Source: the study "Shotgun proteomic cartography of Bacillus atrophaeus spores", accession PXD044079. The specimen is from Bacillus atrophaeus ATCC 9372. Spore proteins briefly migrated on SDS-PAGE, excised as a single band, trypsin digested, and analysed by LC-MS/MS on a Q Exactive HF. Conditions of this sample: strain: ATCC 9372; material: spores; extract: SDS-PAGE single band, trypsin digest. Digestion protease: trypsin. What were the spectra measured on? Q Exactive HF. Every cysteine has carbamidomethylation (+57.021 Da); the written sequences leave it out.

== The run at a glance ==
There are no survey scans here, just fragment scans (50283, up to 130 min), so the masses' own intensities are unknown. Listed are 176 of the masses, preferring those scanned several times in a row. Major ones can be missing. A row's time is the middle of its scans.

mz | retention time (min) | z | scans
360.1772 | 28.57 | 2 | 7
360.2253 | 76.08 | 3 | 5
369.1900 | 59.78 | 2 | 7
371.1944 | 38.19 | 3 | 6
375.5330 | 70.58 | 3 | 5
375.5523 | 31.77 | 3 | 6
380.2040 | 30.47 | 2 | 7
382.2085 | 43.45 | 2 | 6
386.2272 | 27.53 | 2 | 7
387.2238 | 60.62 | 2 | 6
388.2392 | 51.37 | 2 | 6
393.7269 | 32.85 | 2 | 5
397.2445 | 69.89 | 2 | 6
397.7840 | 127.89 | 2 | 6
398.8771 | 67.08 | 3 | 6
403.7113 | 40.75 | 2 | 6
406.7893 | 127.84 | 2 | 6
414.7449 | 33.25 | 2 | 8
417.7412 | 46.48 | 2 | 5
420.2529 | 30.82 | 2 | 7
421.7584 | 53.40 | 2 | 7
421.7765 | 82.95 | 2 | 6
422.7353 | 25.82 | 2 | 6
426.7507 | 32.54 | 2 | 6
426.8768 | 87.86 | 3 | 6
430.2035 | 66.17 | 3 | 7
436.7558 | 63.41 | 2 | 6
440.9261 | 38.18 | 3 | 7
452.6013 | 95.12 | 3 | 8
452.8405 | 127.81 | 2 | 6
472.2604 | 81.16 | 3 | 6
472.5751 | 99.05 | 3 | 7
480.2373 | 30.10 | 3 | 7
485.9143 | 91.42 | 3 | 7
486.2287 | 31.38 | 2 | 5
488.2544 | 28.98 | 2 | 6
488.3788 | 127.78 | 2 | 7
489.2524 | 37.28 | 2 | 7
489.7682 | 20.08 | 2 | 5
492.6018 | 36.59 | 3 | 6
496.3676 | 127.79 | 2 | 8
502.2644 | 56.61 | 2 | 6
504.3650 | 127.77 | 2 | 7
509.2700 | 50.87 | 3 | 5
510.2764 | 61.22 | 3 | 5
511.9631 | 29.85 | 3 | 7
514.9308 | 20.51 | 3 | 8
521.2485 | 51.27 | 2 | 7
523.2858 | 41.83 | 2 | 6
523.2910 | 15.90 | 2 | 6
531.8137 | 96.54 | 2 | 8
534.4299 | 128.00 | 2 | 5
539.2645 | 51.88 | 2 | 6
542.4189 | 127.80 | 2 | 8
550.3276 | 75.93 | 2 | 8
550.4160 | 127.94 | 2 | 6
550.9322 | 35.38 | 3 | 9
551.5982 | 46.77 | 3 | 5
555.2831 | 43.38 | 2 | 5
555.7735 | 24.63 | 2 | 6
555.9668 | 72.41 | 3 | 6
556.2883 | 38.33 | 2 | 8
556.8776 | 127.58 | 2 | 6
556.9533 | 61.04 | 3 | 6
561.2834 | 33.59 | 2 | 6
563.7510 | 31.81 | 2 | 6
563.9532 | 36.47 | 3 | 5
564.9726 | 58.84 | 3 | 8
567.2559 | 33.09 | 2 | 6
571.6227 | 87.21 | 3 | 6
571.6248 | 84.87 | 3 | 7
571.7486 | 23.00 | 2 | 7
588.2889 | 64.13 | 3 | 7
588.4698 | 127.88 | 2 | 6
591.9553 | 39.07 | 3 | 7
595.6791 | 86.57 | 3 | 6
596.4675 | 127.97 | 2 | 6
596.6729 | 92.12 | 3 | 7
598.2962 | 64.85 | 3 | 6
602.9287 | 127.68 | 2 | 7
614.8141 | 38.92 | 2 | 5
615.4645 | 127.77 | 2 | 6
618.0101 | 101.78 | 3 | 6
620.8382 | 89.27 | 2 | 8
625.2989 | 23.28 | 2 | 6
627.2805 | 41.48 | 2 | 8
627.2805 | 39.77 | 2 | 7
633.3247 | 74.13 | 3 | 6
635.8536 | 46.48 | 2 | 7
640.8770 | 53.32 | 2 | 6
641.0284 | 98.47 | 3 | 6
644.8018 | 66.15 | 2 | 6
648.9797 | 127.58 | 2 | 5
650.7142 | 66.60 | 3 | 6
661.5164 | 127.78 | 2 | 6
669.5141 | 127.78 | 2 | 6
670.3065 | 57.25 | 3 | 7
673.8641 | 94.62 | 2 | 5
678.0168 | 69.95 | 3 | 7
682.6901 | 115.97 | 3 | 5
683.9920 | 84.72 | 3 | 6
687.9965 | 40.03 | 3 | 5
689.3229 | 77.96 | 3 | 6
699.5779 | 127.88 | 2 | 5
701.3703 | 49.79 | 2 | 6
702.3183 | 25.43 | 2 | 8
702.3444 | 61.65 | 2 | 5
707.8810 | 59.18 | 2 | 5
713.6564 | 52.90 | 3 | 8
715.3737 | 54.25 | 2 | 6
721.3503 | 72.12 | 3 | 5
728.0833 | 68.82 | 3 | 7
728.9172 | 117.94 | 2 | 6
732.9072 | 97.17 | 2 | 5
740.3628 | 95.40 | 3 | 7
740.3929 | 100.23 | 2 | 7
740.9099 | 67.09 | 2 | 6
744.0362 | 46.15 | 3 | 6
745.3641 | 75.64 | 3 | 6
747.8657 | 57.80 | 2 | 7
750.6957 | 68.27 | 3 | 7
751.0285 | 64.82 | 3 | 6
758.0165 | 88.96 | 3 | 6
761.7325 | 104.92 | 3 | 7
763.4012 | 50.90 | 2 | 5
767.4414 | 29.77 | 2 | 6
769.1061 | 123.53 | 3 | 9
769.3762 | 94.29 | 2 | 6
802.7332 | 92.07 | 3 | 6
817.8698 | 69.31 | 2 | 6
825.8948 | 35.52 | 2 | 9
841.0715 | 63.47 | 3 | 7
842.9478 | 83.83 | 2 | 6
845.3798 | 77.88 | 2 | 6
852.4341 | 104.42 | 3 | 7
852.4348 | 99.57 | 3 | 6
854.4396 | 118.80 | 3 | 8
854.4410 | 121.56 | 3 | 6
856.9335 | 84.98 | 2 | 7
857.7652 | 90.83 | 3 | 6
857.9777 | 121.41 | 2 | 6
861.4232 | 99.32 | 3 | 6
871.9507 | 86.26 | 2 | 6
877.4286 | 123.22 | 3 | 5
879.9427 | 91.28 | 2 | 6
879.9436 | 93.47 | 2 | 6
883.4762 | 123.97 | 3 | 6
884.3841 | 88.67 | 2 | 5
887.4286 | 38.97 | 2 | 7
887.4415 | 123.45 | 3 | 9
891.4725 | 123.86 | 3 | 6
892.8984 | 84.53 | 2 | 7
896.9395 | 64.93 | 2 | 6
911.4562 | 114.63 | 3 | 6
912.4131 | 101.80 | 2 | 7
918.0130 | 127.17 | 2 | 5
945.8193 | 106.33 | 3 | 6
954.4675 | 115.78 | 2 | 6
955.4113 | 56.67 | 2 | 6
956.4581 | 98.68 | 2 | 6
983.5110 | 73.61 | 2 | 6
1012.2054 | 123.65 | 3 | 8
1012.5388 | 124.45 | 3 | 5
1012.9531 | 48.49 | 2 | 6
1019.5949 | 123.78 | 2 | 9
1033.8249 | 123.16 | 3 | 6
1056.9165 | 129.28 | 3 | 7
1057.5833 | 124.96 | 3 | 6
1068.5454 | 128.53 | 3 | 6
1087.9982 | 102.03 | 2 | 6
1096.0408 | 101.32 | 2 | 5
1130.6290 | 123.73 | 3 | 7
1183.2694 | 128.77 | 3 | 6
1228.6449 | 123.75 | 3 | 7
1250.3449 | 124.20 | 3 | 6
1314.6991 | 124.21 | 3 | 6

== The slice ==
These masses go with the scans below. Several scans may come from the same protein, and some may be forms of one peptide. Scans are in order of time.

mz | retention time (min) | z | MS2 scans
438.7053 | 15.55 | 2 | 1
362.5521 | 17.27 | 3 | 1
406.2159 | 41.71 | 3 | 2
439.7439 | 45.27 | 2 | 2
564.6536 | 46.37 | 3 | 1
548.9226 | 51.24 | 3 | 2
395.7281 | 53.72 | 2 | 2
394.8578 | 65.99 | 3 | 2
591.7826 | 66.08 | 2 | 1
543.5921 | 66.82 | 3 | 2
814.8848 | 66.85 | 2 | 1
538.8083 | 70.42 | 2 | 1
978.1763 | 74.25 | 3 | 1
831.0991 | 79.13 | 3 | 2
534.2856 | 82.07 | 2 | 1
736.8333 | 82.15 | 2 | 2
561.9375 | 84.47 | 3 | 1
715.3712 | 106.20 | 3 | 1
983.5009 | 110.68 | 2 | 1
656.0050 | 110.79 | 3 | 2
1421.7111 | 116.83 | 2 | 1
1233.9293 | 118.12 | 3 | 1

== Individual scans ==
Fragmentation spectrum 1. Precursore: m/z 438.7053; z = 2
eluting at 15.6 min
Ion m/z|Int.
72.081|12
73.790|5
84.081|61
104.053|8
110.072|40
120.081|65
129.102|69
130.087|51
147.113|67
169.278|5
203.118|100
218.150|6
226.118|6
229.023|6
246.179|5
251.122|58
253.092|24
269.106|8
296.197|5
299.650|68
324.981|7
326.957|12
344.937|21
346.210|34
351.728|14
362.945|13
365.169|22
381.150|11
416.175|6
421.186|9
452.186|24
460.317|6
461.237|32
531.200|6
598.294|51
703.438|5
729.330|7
What it could be:
- FMHDAGAK (high)
Peaks accounted for: 84.081: immonium K-NH3 | 104.053: immonium M | 110.072: immonium H | 120.081: immonium F | 129.102: y1-H2O | 130.087: y1-NH3 | 147.113: y1 | 218.150: y2 | 251.122: a2 | 253.092: internal HD | 269.106: internal MH | 299.650: y6++ | 346.210: y4 | 365.169: y7++ | 381.150: internal HDAG | 416.175: b3 | 461.237: y5 | 531.200: b4 | 598.294: y6 | 729.330: y7

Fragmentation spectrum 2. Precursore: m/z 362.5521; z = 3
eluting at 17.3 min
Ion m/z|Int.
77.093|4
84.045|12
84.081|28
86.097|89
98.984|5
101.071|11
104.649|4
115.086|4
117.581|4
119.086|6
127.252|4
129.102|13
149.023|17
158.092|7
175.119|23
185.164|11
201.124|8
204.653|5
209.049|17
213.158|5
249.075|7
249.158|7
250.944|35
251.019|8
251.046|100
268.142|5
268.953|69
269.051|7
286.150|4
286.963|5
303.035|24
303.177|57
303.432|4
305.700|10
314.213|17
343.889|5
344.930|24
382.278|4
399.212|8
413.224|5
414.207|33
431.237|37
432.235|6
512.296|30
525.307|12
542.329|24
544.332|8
What it could be:
- KKGIDIQGAR (high)
Peaks accounted for: 84.045: immonium Q-NH3 | 84.081: immonium K-NH3 | 86.097: immonium L/I | 101.071: immonium Q | 129.102: b2++ | 158.092: y1-NH3 | 175.119: y1 | 286.150: y3-NH3 | 303.177: y3 | 413.224: y4-H2O | 414.207: y4-NH3 | 431.237: y4 | 525.307: b5-NH3 | 542.329: b5

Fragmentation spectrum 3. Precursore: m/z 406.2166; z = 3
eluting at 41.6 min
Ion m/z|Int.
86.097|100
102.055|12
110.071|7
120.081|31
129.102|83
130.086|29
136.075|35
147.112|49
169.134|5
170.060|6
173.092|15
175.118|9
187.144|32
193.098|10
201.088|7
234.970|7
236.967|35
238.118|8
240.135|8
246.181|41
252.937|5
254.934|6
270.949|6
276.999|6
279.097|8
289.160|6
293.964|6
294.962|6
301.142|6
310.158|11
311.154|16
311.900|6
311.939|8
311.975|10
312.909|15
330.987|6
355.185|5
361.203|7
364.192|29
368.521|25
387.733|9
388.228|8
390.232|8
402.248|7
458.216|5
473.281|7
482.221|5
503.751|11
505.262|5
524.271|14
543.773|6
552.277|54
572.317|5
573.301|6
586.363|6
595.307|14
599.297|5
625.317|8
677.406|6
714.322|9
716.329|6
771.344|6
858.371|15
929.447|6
What it could be:
- IPVRMDDGSVK (high)
Peaks accounted for: 86.097: immonium L/I | 129.102: y1-H2O | 130.086: y1-NH3 | 147.112: y1 | 246.181: y2 | 368.521: y10+++ | 390.232: y4 | 503.751: y9++ | 505.262: y5 | 552.277: y10++ | 599.297: internal PVRMD | 714.322: internal PVRMDD

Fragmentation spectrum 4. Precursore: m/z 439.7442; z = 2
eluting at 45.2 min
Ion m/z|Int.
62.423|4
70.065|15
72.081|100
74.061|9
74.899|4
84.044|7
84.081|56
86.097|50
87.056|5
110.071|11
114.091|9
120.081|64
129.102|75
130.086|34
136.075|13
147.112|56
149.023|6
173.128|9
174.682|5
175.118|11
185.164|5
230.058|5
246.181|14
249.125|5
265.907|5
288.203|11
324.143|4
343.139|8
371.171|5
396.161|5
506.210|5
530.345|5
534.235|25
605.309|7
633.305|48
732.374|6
What it could be: unknown

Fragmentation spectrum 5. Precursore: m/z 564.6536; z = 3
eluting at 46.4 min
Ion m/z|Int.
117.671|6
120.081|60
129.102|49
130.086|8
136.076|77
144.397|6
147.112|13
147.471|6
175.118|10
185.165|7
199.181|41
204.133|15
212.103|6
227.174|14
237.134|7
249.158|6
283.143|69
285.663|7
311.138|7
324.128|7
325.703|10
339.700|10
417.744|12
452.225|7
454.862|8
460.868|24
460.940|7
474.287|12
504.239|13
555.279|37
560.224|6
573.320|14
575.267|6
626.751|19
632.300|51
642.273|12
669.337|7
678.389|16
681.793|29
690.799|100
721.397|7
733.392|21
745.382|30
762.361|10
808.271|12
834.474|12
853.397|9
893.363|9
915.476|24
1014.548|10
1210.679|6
What it could be:
- LLKGEHVGLIGANGEGK (high)
Peaks accounted for: 129.102: y1-H2O | 130.086: y1-NH3 | 147.112: y1 | 199.181: a2 | 204.133: y2 | 227.174: b2 | 324.128: internal GEH | 339.700: b6++ | 417.744: b8++ | 452.225: internal KGEH | 474.287: b9++ | 504.239: y5 | 575.267: y6 | 632.300: y7 | 669.337: y14++ | 678.389: b6 | 733.392: y15++ | 745.382: y8 | 834.474: b8 | 915.476: y10 | 1014.548: y11

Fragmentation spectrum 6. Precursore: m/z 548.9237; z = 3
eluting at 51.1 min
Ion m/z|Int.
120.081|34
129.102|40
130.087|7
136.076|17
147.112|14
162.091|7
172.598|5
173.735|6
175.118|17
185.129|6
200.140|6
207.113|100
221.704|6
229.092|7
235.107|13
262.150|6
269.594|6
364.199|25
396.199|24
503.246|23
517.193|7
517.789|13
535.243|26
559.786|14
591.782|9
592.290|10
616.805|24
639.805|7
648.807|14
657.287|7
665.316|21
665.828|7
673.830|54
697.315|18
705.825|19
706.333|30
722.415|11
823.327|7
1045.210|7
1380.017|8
What it could be:
- SFNNIYDM[Oxidation]AQNRR (high)
Peaks accounted for: 120.081: immonium F | 136.076: immonium Y | 175.118: y1 | 207.113: a2 | 229.092: internal NN | 235.107: b2 | 364.199: y6-CH4SO++ | 396.199: y6++ | 503.246: y8-CH4SO++ | 535.243: y8++ | 559.786: y9-CH4SO++ | 591.782: y9++ | 616.805: y10-CH4SO++ | 639.805: y10-H2O++ | 648.807: y10++ | 673.830: y11-CH4SO++ | 697.315: y11-NH3++ | 705.825: y11++ | 706.333: y11++ 13C

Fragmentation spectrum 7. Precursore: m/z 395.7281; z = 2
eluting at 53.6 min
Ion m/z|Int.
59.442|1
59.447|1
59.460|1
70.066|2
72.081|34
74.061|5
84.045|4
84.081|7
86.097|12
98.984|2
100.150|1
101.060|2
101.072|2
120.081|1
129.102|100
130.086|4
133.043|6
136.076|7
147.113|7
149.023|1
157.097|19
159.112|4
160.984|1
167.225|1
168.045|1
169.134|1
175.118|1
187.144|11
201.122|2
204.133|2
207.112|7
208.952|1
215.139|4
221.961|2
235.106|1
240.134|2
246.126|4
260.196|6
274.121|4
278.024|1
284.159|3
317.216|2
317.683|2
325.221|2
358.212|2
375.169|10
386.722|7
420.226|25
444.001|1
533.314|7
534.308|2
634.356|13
What it could be:
- GVTICIK (high)
Peaks accounted for: 72.081: immonium V | 74.061: immonium T | 84.081: immonium K-NH3 | 86.097: immonium L/I | 129.102: a2 | 130.086: y1-NH3 | 133.043: immonium C(cam) | 147.113: y1 | 157.097: b2 | 187.144: internal TI-CO | 201.122: internal VT | 215.139: internal TI | 240.134: b3-H2O | 246.126: internal IC-CO | 260.196: y2 | 274.121: internal IC | 317.683: y5++ | 358.212: y6-H2O++ | 375.169: internal TIC | 386.722: precursor-H2O++ | 420.226: y3 | 533.314: y4 | 634.356: y5

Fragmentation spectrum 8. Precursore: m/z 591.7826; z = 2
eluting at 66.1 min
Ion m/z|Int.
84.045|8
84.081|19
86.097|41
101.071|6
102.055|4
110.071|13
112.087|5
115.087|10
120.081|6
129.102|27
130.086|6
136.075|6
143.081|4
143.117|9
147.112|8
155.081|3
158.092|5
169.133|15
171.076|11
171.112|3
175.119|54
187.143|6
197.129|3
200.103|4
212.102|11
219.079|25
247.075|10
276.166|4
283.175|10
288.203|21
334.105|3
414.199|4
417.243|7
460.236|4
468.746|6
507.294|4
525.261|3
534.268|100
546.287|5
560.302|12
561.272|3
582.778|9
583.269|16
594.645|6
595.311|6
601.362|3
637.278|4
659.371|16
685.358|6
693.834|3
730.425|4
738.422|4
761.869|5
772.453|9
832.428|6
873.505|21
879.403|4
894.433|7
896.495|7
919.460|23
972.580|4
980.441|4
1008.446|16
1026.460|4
What it could be:
- DMSFRELER (high)
Peaks accounted for: 84.045: immonium E-H2O | 86.097: immonium L/I | 102.055: immonium E | 112.087: immonium R-NH3 | 120.081: immonium F | 158.092: y1-NH3 | 175.119: y1 | 219.079: a2 | 247.075: b2 | 334.105: b3 | 417.243: y3 | 460.236: y7-NH3++ | 468.746: y7++ | 525.261: y8-H2O++ | 534.268: y8++ | 546.287: y4 | 582.778: precursor-H2O++ | 583.269: precursor-NH3++ | 637.278: b5 | 685.358: y5-NH3 | 832.428: y6-NH3 | 879.403: b7 | 919.460: y7-NH3 | 1008.446: b8
Probable co-eluting peptide: GGPVTLVGQEVK (2+, m/z 592.34): 147.112: y1 | 212.102: b3 | 560.302: y5 | 659.371: y6 | 772.453: y7 | 873.505: y8

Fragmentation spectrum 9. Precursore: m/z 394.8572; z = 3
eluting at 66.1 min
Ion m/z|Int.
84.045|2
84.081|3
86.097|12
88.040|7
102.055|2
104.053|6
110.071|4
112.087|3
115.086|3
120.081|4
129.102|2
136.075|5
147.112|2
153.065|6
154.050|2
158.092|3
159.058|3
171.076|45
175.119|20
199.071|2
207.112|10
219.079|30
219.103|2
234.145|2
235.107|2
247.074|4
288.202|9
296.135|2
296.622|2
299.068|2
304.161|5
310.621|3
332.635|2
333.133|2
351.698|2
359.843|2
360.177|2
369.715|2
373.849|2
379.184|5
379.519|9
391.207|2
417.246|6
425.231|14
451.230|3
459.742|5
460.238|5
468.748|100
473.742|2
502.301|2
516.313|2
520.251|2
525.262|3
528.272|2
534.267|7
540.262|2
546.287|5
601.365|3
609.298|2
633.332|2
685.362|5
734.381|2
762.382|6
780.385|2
The same neutral mass as scan 8, at another charge and at about the same time. Recurring here: scan 8's b2, y1, y3, y4, y7++ and y8++.
What it could be:
- DMSFRELER (high)
Peaks accounted for: 84.045: immonium E-H2O | 86.097: immonium L/I | 88.040: a1 | 102.055: immonium E | 104.053: immonium M | 112.087: immonium R-NH3 | 120.081: immonium F | 158.092: y1-NH3 | 175.119: y1 | 207.112: internal SF-CO | 219.079: a2 | 235.107: internal SF | 247.074: b2 | 304.161: y2 | 351.698: y5++ | 391.207: internal SFR | 417.246: y3 | 425.231: y6++ | 459.742: y7-H2O++ | 460.238: y7-NH3++ | 468.748: y7++ | 520.251: internal SFRE | 525.262: y8-H2O++ | 528.272: y4-H2O | 534.267: y8++ | 546.287: y4 | 685.362: y5-NH3

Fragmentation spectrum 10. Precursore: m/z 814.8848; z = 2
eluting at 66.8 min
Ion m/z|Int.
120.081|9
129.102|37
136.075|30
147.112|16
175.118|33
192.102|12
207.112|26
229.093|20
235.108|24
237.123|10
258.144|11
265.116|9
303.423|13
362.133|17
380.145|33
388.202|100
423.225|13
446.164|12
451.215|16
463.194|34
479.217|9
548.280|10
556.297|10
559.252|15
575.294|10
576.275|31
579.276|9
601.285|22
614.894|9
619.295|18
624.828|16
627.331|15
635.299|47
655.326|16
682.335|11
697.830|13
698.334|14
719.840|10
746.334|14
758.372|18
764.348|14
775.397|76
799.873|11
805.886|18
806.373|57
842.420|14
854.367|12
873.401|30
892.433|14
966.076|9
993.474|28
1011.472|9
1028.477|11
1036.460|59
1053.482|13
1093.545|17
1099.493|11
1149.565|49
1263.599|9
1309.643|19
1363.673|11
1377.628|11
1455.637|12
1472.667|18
Compared with scan 6, the neutral mass is about 15.99 Da lighter. The peaks in common include that scan's b2 and y1. Shifted by that mass, divided by the ion's charge: that scan's y6++ to 388.202, y11++ to 697.830.
What it could be:
- SFNNIYDMAQNRR (fairly high)
Peaks accounted for: 120.081: immonium F | 136.075: immonium Y | 175.118: y1 | 207.112: a2 | 229.093: internal NN | 235.108: b2 | 388.202: y6++ | 446.164: b4-NH3 | 463.194: b4 | 548.280: a5 | 556.297: y4-NH3 | 559.252: b5-NH3 | 576.275: b5 | 627.331: y5-NH3 | 697.830: y11++ | 698.334: y11++ 13C | 758.372: y6-NH3 | 775.397: y6 | 805.886: precursor-H2O++ | 806.373: precursor-NH3++ | 854.367: b7 | 873.401: y7-NH3 | 1036.460: y8-NH3 | 1053.482: y8 | 1263.599: y10-NH3 | 1377.628: y11-NH3
Probable co-eluting peptide: YTDVGSLKEPDFEK (2+, m/z 814.40): 147.112: y1 | 265.116: b2 | 380.145: b3 | 423.225: y3 | 635.299: y5 | 764.348: y6 | 892.433: y7 | 1363.673: y12

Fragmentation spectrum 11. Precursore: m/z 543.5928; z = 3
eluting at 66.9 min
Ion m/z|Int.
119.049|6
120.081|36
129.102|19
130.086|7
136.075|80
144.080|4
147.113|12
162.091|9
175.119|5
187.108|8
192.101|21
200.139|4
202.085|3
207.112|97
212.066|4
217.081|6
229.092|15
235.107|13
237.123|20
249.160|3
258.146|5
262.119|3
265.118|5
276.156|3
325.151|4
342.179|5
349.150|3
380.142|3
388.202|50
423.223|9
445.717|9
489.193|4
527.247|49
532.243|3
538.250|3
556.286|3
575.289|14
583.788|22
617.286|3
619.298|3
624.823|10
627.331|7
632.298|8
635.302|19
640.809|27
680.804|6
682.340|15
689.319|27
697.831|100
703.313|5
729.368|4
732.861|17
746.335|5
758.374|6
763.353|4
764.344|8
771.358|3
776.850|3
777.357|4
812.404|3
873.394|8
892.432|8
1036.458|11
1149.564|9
The same neutral mass as scan 10, in a different charge state and at about the same time. The peaks in common include that scan's b2, y1, y6++ and y11++.
What it could be:
- SFNNIYDMAQNRR (high)
Peaks accounted for: 120.081: immonium F | 136.075: immonium Y | 175.119: y1 | 207.112: a2 | 229.092: internal NN | 235.107: b2 | 262.119: internal FN | 342.179: internal NNI | 349.150: b3 | 388.202: y6++ | 445.717: y7++ | 527.247: y8++ | 583.788: y9++ | 627.331: y5-NH3 | 632.298: y10-NH3++ | 640.809: y10++ | 689.319: y11-NH3++ | 697.831: y11++ | 758.374: y6-NH3 | 873.394: y7-NH3 | 1036.458: y8-NH3

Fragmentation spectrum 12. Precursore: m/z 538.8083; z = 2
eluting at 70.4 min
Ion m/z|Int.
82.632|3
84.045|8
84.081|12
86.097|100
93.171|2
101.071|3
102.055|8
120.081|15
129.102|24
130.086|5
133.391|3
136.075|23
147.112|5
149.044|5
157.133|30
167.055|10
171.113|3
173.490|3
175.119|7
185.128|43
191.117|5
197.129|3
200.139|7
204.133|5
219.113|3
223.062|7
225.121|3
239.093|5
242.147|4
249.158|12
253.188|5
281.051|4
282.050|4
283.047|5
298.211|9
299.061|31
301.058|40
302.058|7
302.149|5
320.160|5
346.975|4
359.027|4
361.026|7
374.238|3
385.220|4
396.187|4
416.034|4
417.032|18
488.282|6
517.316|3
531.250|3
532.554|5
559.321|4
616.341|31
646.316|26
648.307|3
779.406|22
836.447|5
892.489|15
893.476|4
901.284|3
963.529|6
What it could be:
- IALYGANGIGK (high)
Peaks accounted for: 84.081: immonium K-NH3 | 86.097: immonium L/I | 129.102: y1-H2O | 130.086: y1-NH3 | 136.075: immonium Y | 147.112: y1 | 157.133: a2 | 171.113: internal GI | 185.128: b2 | 204.133: y2 | 298.211: b3 | 374.238: y4 | 488.282: y5 | 559.321: y6 | 616.341: y7 | 779.406: y8 | 892.489: y9 | 963.529: y10

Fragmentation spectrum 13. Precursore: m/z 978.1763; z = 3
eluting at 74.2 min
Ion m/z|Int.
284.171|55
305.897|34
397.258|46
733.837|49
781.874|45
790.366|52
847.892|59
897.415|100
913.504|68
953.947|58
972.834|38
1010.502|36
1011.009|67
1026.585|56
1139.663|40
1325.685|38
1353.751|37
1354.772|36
What it could be:
- VADRNTGHNEEDKLDVLLSTQTVIHK (fairly high)
Peaks accounted for: 284.171: y2 | 397.258: y3 | 733.837: b13++ | 781.874: b14-NH3++ | 790.366: b14++ | 847.892: b15++ | 897.415: b16++ | 913.504: y8 | 953.947: b17++ | 1010.502: b18++ | 1011.009: b18++ 13C | 1026.585: y9 | 1139.663: y10 | 1353.751: y12

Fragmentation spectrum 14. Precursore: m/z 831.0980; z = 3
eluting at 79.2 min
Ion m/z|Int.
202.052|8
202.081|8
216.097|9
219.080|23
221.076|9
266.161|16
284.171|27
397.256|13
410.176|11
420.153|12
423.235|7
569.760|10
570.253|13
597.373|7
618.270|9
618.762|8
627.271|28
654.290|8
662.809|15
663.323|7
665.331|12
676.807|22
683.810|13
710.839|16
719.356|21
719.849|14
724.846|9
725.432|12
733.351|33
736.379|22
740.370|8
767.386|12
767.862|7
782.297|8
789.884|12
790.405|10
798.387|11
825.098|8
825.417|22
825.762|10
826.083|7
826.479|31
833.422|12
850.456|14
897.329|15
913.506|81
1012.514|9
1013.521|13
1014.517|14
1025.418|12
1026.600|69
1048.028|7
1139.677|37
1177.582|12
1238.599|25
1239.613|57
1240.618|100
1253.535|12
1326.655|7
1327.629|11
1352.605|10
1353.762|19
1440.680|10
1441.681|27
Relative to scan 13, the neutral mass is about 441.23 Da lighter. Shared peaks include that scan's y2, y3, y8, y9, y10 and y12. Shifted by that mass, divided by the ion's charge: scan 13's b14++ to 569.760 (b10++ here), b15++ to 627.271 (b11++ here), b16++ to 676.807 (b12++ here), b18++ to 789.884 (b14++ here).
What it could be:
- NTGHNEEDKLDVLLSTQTVIHK (high)
Peaks accounted for: 216.097: b2 | 266.161: y2-H2O | 284.171: y2 | 397.256: y3 | 410.176: b4 | 569.760: b10++ | 597.373: y5 | 618.270: b11-H2O++ | 618.762: b11-NH3++ | 627.271: b11++ | 676.807: b12++ | 724.846: b13-NH3++ | 725.432: y6 | 733.351: b13++ | 782.297: b7 | 789.884: b14++ | 825.098: precursor-H2O+++ | 825.417: precursor-NH3+++ | 826.479: y7 | 833.422: b15++ | 897.329: b8 | 913.506: y8 | 1025.418: b9 | 1026.600: y9 | 1048.028: b19++ | 1139.677: y10 | 1253.535: b11 | 1352.605: b12 | 1353.762: y12

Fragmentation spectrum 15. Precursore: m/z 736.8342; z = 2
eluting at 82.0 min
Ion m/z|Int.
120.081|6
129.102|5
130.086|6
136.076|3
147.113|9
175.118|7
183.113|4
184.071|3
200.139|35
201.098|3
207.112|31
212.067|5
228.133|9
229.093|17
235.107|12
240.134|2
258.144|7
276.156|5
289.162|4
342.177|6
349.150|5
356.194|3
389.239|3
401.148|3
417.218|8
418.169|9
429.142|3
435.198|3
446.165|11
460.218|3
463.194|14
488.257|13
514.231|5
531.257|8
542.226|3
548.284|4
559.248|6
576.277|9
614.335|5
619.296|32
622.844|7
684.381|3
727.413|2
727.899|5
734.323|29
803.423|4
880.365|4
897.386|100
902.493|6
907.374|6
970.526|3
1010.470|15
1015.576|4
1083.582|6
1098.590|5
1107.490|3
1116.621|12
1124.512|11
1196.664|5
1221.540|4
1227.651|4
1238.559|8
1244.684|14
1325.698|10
Against scan 10, this peptide measures about 156.10 Da lighter. Shared peaks include scan 10's b2, b4, b5 and y1. Shifted by that mass: that scan's y6 to 619.296 (y5 here), y8 to 897.386 (y7 here).
What it could be:
- SFNNIYDMAQNR (high)
Peaks accounted for: 120.081: immonium F | 136.076: immonium Y | 175.118: y1 | 201.098: internal NN-CO | 207.112: a2 | 229.093: internal NN | 235.107: b2 | 289.162: y2 | 342.177: internal NNI | 349.150: b3 | 417.218: y3 | 435.198: a4 | 446.165: b4-NH3 | 463.194: b4 | 488.257: y4 | 548.284: a5 | 559.248: b5-NH3 | 576.277: b5 | 619.296: y5 | 734.323: y6 | 880.365: y7-NH3 | 897.386: y7 | 1010.470: y8 | 1107.490: y9-NH3 | 1124.512: y9 | 1221.540: y10-NH3 | 1238.559: y10
Probable co-eluting peptide: NIQTIVREELEK (2+, m/z 736.41): 147.113: y1 | 228.133: b2 | 276.156: y2 | 356.194: b3 | 389.239: y3 | 803.423: y6 | 902.493: y7 | 1015.576: y8 | 1083.582: b9 | 1116.621: y9 | 1196.664: b10 | 1244.684: y10 | 1325.698: b11

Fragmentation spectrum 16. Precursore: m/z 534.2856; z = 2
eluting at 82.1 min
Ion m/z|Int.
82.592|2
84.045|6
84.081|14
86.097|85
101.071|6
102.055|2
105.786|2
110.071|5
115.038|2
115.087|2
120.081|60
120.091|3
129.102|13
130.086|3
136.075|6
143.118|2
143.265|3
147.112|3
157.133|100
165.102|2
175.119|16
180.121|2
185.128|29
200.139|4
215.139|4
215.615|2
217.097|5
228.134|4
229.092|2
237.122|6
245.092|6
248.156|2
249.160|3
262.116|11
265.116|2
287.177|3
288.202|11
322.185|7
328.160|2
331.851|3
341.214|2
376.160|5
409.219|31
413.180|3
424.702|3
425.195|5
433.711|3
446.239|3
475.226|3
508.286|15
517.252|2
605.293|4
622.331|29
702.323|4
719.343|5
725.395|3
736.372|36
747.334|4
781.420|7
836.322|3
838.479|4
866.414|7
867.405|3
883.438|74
What it could be:
- AIFNNVSFR (high)
Peaks accounted for: 86.097: immonium L/I | 120.081: immonium F | 157.133: a2 | 175.119: y1 | 185.128: b2 | 229.092: internal NN | 262.116: internal FN | 322.185: y2 | 328.160: internal NNV | 376.160: internal FNN | 409.219: y3 | 433.711: y7-NH3++ | 446.239: b4 | 475.226: internal FNNV | 508.286: y4 | 622.331: y5 | 719.343: y6-NH3 | 736.372: y6 | 866.414: y7-NH3 | 883.438: y7

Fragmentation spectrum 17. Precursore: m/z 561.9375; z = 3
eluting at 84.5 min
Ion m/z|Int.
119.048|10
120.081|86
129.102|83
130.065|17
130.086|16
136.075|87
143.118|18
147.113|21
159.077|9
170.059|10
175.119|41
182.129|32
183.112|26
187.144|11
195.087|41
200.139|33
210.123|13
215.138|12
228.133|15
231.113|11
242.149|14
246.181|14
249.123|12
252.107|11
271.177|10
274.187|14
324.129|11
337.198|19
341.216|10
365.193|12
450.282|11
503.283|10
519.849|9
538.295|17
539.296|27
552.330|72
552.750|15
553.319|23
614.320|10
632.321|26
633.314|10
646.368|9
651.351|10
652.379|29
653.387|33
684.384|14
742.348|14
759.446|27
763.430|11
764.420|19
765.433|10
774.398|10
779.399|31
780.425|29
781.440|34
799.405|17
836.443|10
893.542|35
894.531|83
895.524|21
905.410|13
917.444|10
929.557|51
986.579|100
What it could be:
- GEHLFTGYFEQEVK (high)
Peaks accounted for: 120.081: immonium F | 129.102: y1-H2O | 130.086: y1-NH3 | 136.075: immonium Y | 147.113: y1 | 159.077: a2 | 246.181: y2 | 324.129: b3 | 503.283: y4 | 614.320: y5-H2O | 632.321: y5 | 742.348: b7 | 779.399: y6 | 905.410: b8
Probable co-eluting peptide: HGGILQMVLR (2+, m/z 562.32): 175.119: y1 | 195.087: b2 | 252.107: b3 | 365.193: b4 | 646.368: y5 | 836.443: b8 | 929.557: y8 | 986.579: y9

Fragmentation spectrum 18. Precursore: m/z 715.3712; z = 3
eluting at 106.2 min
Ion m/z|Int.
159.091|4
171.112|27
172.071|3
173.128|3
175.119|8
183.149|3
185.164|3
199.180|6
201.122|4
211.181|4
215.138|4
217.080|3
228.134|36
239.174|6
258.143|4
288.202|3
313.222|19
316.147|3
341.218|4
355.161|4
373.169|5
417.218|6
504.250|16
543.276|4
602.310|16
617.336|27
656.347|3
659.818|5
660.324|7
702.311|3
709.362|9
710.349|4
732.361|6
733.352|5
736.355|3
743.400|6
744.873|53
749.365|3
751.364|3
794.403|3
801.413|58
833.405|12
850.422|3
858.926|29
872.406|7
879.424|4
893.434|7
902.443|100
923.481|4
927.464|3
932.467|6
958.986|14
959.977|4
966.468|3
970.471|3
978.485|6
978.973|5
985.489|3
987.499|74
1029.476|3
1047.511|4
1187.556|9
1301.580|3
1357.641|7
What it could be:
- GLGLSDIGLDRDVTDLSGGQR (high)
Peaks accounted for: 171.112: b2 | 173.128: internal LS-CO | 175.119: y1 | 201.122: internal LS | 217.080: internal TD | 228.134: b3 | 258.143: internal GLS | 313.222: a4 | 316.147: internal LSD | 341.218: b4 | 373.169: internal GLSD | 417.218: y4 | 504.250: y5 | 543.276: b6 | 602.310: y11++ | 617.336: y6 | 656.347: b13++ | 659.818: y12++ | 660.324: y12++ 13C | 709.362: precursor-H2O+++ | 732.361: y7 | 736.355: y14-NH3++ | 744.873: y14++ | 801.413: y15++ | 833.405: y8 | 850.422: y16-NH3++ | 858.926: y16++ | 893.434: y17-H2O++ | 902.443: y17++ | 923.481: b10-H2O | 932.467: y9 | 958.986: y18++ | 978.485: y19-H2O++ | 978.973: y19-NH3++ | 985.489: b20++ | 987.499: y19++ | 1047.511: y10

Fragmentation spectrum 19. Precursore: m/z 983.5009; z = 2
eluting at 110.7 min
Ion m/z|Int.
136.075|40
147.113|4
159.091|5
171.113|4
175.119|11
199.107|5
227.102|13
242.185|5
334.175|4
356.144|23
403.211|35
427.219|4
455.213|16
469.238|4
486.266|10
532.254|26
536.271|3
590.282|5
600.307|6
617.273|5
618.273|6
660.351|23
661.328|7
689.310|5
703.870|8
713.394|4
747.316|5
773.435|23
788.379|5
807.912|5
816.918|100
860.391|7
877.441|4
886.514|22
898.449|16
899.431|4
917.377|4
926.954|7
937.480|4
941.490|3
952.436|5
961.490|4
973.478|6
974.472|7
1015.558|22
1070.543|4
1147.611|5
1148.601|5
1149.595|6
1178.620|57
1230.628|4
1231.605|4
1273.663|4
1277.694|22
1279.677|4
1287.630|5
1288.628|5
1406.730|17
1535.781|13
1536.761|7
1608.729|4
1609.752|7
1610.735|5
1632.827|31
What it could be:
- LGYPEEVYELLKEPMR (high)
Peaks accounted for: 136.075: immonium Y | 171.113: b2 | 175.119: y1 | 199.107: internal PE-CO | 227.102: internal PE | 242.185: internal LK | 334.175: b3 | 356.144: internal PEE | 403.211: y3 | 455.213: internal PEEV | 532.254: y4 | 618.273: internal PEEVY | 660.351: y5 | 689.310: b6 | 703.870: y11++ | 747.316: internal PEEVYE | 773.435: y6 | 788.379: b7 | 807.912: y13-H2O++ | 816.918: y13++ | 886.514: y7 | 898.449: y14++ | 926.954: y15++ | 1015.558: y8 | 1178.620: y9 | 1277.694: y10 | 1406.730: y11 | 1535.781: y12 | 1632.827: y13

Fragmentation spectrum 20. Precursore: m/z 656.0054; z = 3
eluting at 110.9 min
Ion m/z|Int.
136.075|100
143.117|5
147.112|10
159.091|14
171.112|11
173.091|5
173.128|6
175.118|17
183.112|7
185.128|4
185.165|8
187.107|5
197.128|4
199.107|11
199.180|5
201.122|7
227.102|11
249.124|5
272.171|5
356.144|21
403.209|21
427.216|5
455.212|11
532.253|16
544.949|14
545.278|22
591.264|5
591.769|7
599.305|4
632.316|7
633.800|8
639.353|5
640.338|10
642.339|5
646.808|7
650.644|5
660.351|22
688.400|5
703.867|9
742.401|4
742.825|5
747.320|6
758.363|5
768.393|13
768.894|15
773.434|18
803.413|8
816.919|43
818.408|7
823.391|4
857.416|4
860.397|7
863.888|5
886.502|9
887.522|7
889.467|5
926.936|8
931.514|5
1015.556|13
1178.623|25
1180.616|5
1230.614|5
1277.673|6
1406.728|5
Same neutral mass as scan 19, at another charge and at about the same time. The peaks in common include that scan's y6, y7, y8, y9, y10, y11, y11++ and y13++.
What it could be:
- LGYPEEVYELLKEPMR (high)
Peaks accounted for: 136.075: immonium Y | 143.117: a2 | 171.112: b2 | 175.118: y1 | 199.107: internal PE-CO | 227.102: internal PE | 356.144: internal PEE | 403.209: y3 | 455.212: internal PEEV | 532.253: y4 | 544.949: y13+++ | 599.305: y14+++ | 639.353: y10++ | 642.339: y5-H2O | 660.351: y5 | 703.867: y11++ | 747.320: internal PEEVYE | 768.393: y12++ | 768.894: y12++ 13C | 773.434: y6 | 816.919: y13++ | 886.502: y7 | 1015.556: y8 | 1178.623: y9 | 1277.673: y10 | 1406.728: y11

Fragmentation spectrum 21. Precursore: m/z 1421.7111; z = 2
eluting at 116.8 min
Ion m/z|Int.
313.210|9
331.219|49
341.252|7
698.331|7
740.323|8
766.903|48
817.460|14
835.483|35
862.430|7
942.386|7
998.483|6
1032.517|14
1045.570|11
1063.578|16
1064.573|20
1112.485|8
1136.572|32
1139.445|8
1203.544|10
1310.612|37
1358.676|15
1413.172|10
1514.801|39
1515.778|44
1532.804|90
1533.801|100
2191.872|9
What it could be:
- VVGISDAYGGLYDPSGLDIDYLLDRR (fairly high)
Peaks accounted for: 313.210: y2-H2O | 331.219: y2 | 766.903: y13++ | 817.460: y6-H2O | 835.483: y6 | 862.430: b9 | 1032.517: b11 | 1045.570: y8-H2O | 1063.578: y8 | 1064.573: y8 13C | 1136.572: y20++ | 1310.612: b13 | 1514.801: y13-H2O | 1515.778: y13-NH3 | 1532.804: y13 | 1533.801: y13 13C

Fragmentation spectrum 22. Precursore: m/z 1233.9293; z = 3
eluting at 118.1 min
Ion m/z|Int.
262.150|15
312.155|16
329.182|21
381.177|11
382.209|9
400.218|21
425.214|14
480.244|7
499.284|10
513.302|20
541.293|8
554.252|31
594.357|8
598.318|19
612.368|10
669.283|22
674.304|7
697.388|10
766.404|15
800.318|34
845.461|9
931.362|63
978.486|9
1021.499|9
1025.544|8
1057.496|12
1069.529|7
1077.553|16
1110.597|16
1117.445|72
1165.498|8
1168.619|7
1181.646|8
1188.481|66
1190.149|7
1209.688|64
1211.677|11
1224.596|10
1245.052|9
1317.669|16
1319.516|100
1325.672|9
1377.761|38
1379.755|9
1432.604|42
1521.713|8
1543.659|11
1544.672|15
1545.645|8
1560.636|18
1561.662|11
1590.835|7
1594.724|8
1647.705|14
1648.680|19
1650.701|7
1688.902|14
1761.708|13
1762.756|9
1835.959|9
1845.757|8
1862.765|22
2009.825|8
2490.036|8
What it could be:
- AISQIVGPTKDVPAPDVFTNSQIMAWMMDEYSR isolated at M+2 (high)
Peaks accounted for: 262.150: y2 | 312.155: internal DVP | 329.182: internal ISQ | 381.177: internal PAPD | 382.209: b4-H2O | 400.218: b4 | 425.214: y3 | 480.244: internal PAPDV | 513.302: b5 | 541.293: internal PTKDV | 554.252: y4 | 594.357: b6-H2O | 612.368: b6 | 669.283: y5 | 800.318: y6 | 931.362: y7 | 1110.597: b11 | 1117.445: y8 | 1188.481: y9 | 1190.149: b23++ | 1209.688: b12 | 1245.052: y21++ | 1319.516: y10 | 1377.761: b14 | 1432.604: y11 | 1543.659: y12-NH3 | 1544.672: y12-NH3 13C | 1560.636: y12 | 1647.705: y13 | 1688.902: b17 | 1761.708: y14 | 1835.959: b18 | 1845.757: y15-NH3 | 1862.765: y15 | 2009.825: y16

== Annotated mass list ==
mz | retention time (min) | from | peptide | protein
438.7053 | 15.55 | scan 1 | FMHDAGAK | Glutamate dehydrogenase (A0ABM5LXZ8)
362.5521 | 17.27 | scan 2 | KKGIDIQGAR | Glutamate dehydrogenase (A0ABM5LXZ8)
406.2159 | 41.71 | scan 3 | IPVRMDDGSVK | Glutamate dehydrogenase (A0ABM5LXZ8)
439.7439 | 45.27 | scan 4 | unknown | -
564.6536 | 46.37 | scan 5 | LLKGEHVGLIGANGEGK | ABC efflux transporter ATP-binding protein (A0ABN3Z5I5)
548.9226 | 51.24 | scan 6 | SFNNIYDM[Oxidation]AQNRR | Glutamate dehydrogenase (A0ABM5LXZ8)
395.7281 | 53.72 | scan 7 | GVTICIK | Glutamate dehydrogenase (A0ABM5LXZ8)
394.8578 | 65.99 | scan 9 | DMSFRELER | Glutamate dehydrogenase (A0ABM5LXZ8)
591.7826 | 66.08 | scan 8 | DMSFRELER | Glutamate dehydrogenase (A0ABM5LXZ8)
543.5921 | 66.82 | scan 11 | SFNNIYDMAQNRR | Glutamate dehydrogenase (A0ABM5LXZ8)
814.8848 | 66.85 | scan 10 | SFNNIYDMAQNRR | Glutamate dehydrogenase (A0ABM5LXZ8)
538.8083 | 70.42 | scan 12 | IALYGANGIGK | ABC efflux transporter ATP-binding protein (A0ABN3Z5I5)
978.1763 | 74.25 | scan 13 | VADRNTGHNEEDKLDVLLSTQTVIHK | Glutamate dehydrogenase (A0ABM5LXZ8)
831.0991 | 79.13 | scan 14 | NTGHNEEDKLDVLLSTQTVIHK | Glutamate dehydrogenase (A0ABM5LXZ8)
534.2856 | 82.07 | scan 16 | AIFNNVSFR | ABC efflux transporter ATP-binding protein (A0ABN3Z5I5)
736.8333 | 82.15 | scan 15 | SFNNIYDMAQNR | Glutamate dehydrogenase (A0ABM5LXZ8)
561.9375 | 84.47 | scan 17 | GEHLFTGYFEQEVK | ABC efflux transporter ATP-binding protein (A0ABN3Z5I5)
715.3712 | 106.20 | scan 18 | GLGLSDIGLDRDVTDLSGGQR | ABC efflux transporter ATP-binding protein (A0ABN3Z5I5)
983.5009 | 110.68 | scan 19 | LGYPEEVYELLKEPMR | Glutamate dehydrogenase (A0ABM5LXZ8)
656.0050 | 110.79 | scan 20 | LGYPEEVYELLKEPMR | Glutamate dehydrogenase (A0ABM5LXZ8)
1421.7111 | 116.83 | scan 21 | VVGISDAYGGLYDPSGLDIDYLLDRR | Glutamate dehydrogenase (A0ABM5LXZ8)
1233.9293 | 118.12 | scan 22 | AISQIVGPTKDVPAPDVFTNSQIMAWMMDEYSR isolated at M+2 | Glutamate dehydrogenase (A0ABM5LXZ8)

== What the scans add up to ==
- Scans 1, 2, 3, 6, 7, 8, 9, 10, 11, 13, 14, 15, 19, 20, 21 and 22: 12 peptides of Glutamate dehydrogenase (BATR1942_09360, A0ABM5LXZ8). These scans cover residues 2-27, 32-47, 53-63, 125-133, 141-173, 203-209, 214-223, 239-272 and 387-399 of its 424 residues.
- Scans 5, 12, 16, 17 and 18: 5 peptides of ABC efflux transporter ATP-binding protein (BATR1942_01305, A0ABN3Z5I5). These scans cover residues 17-42, 148-168, 353-363 and 384-397 of its 518 residues.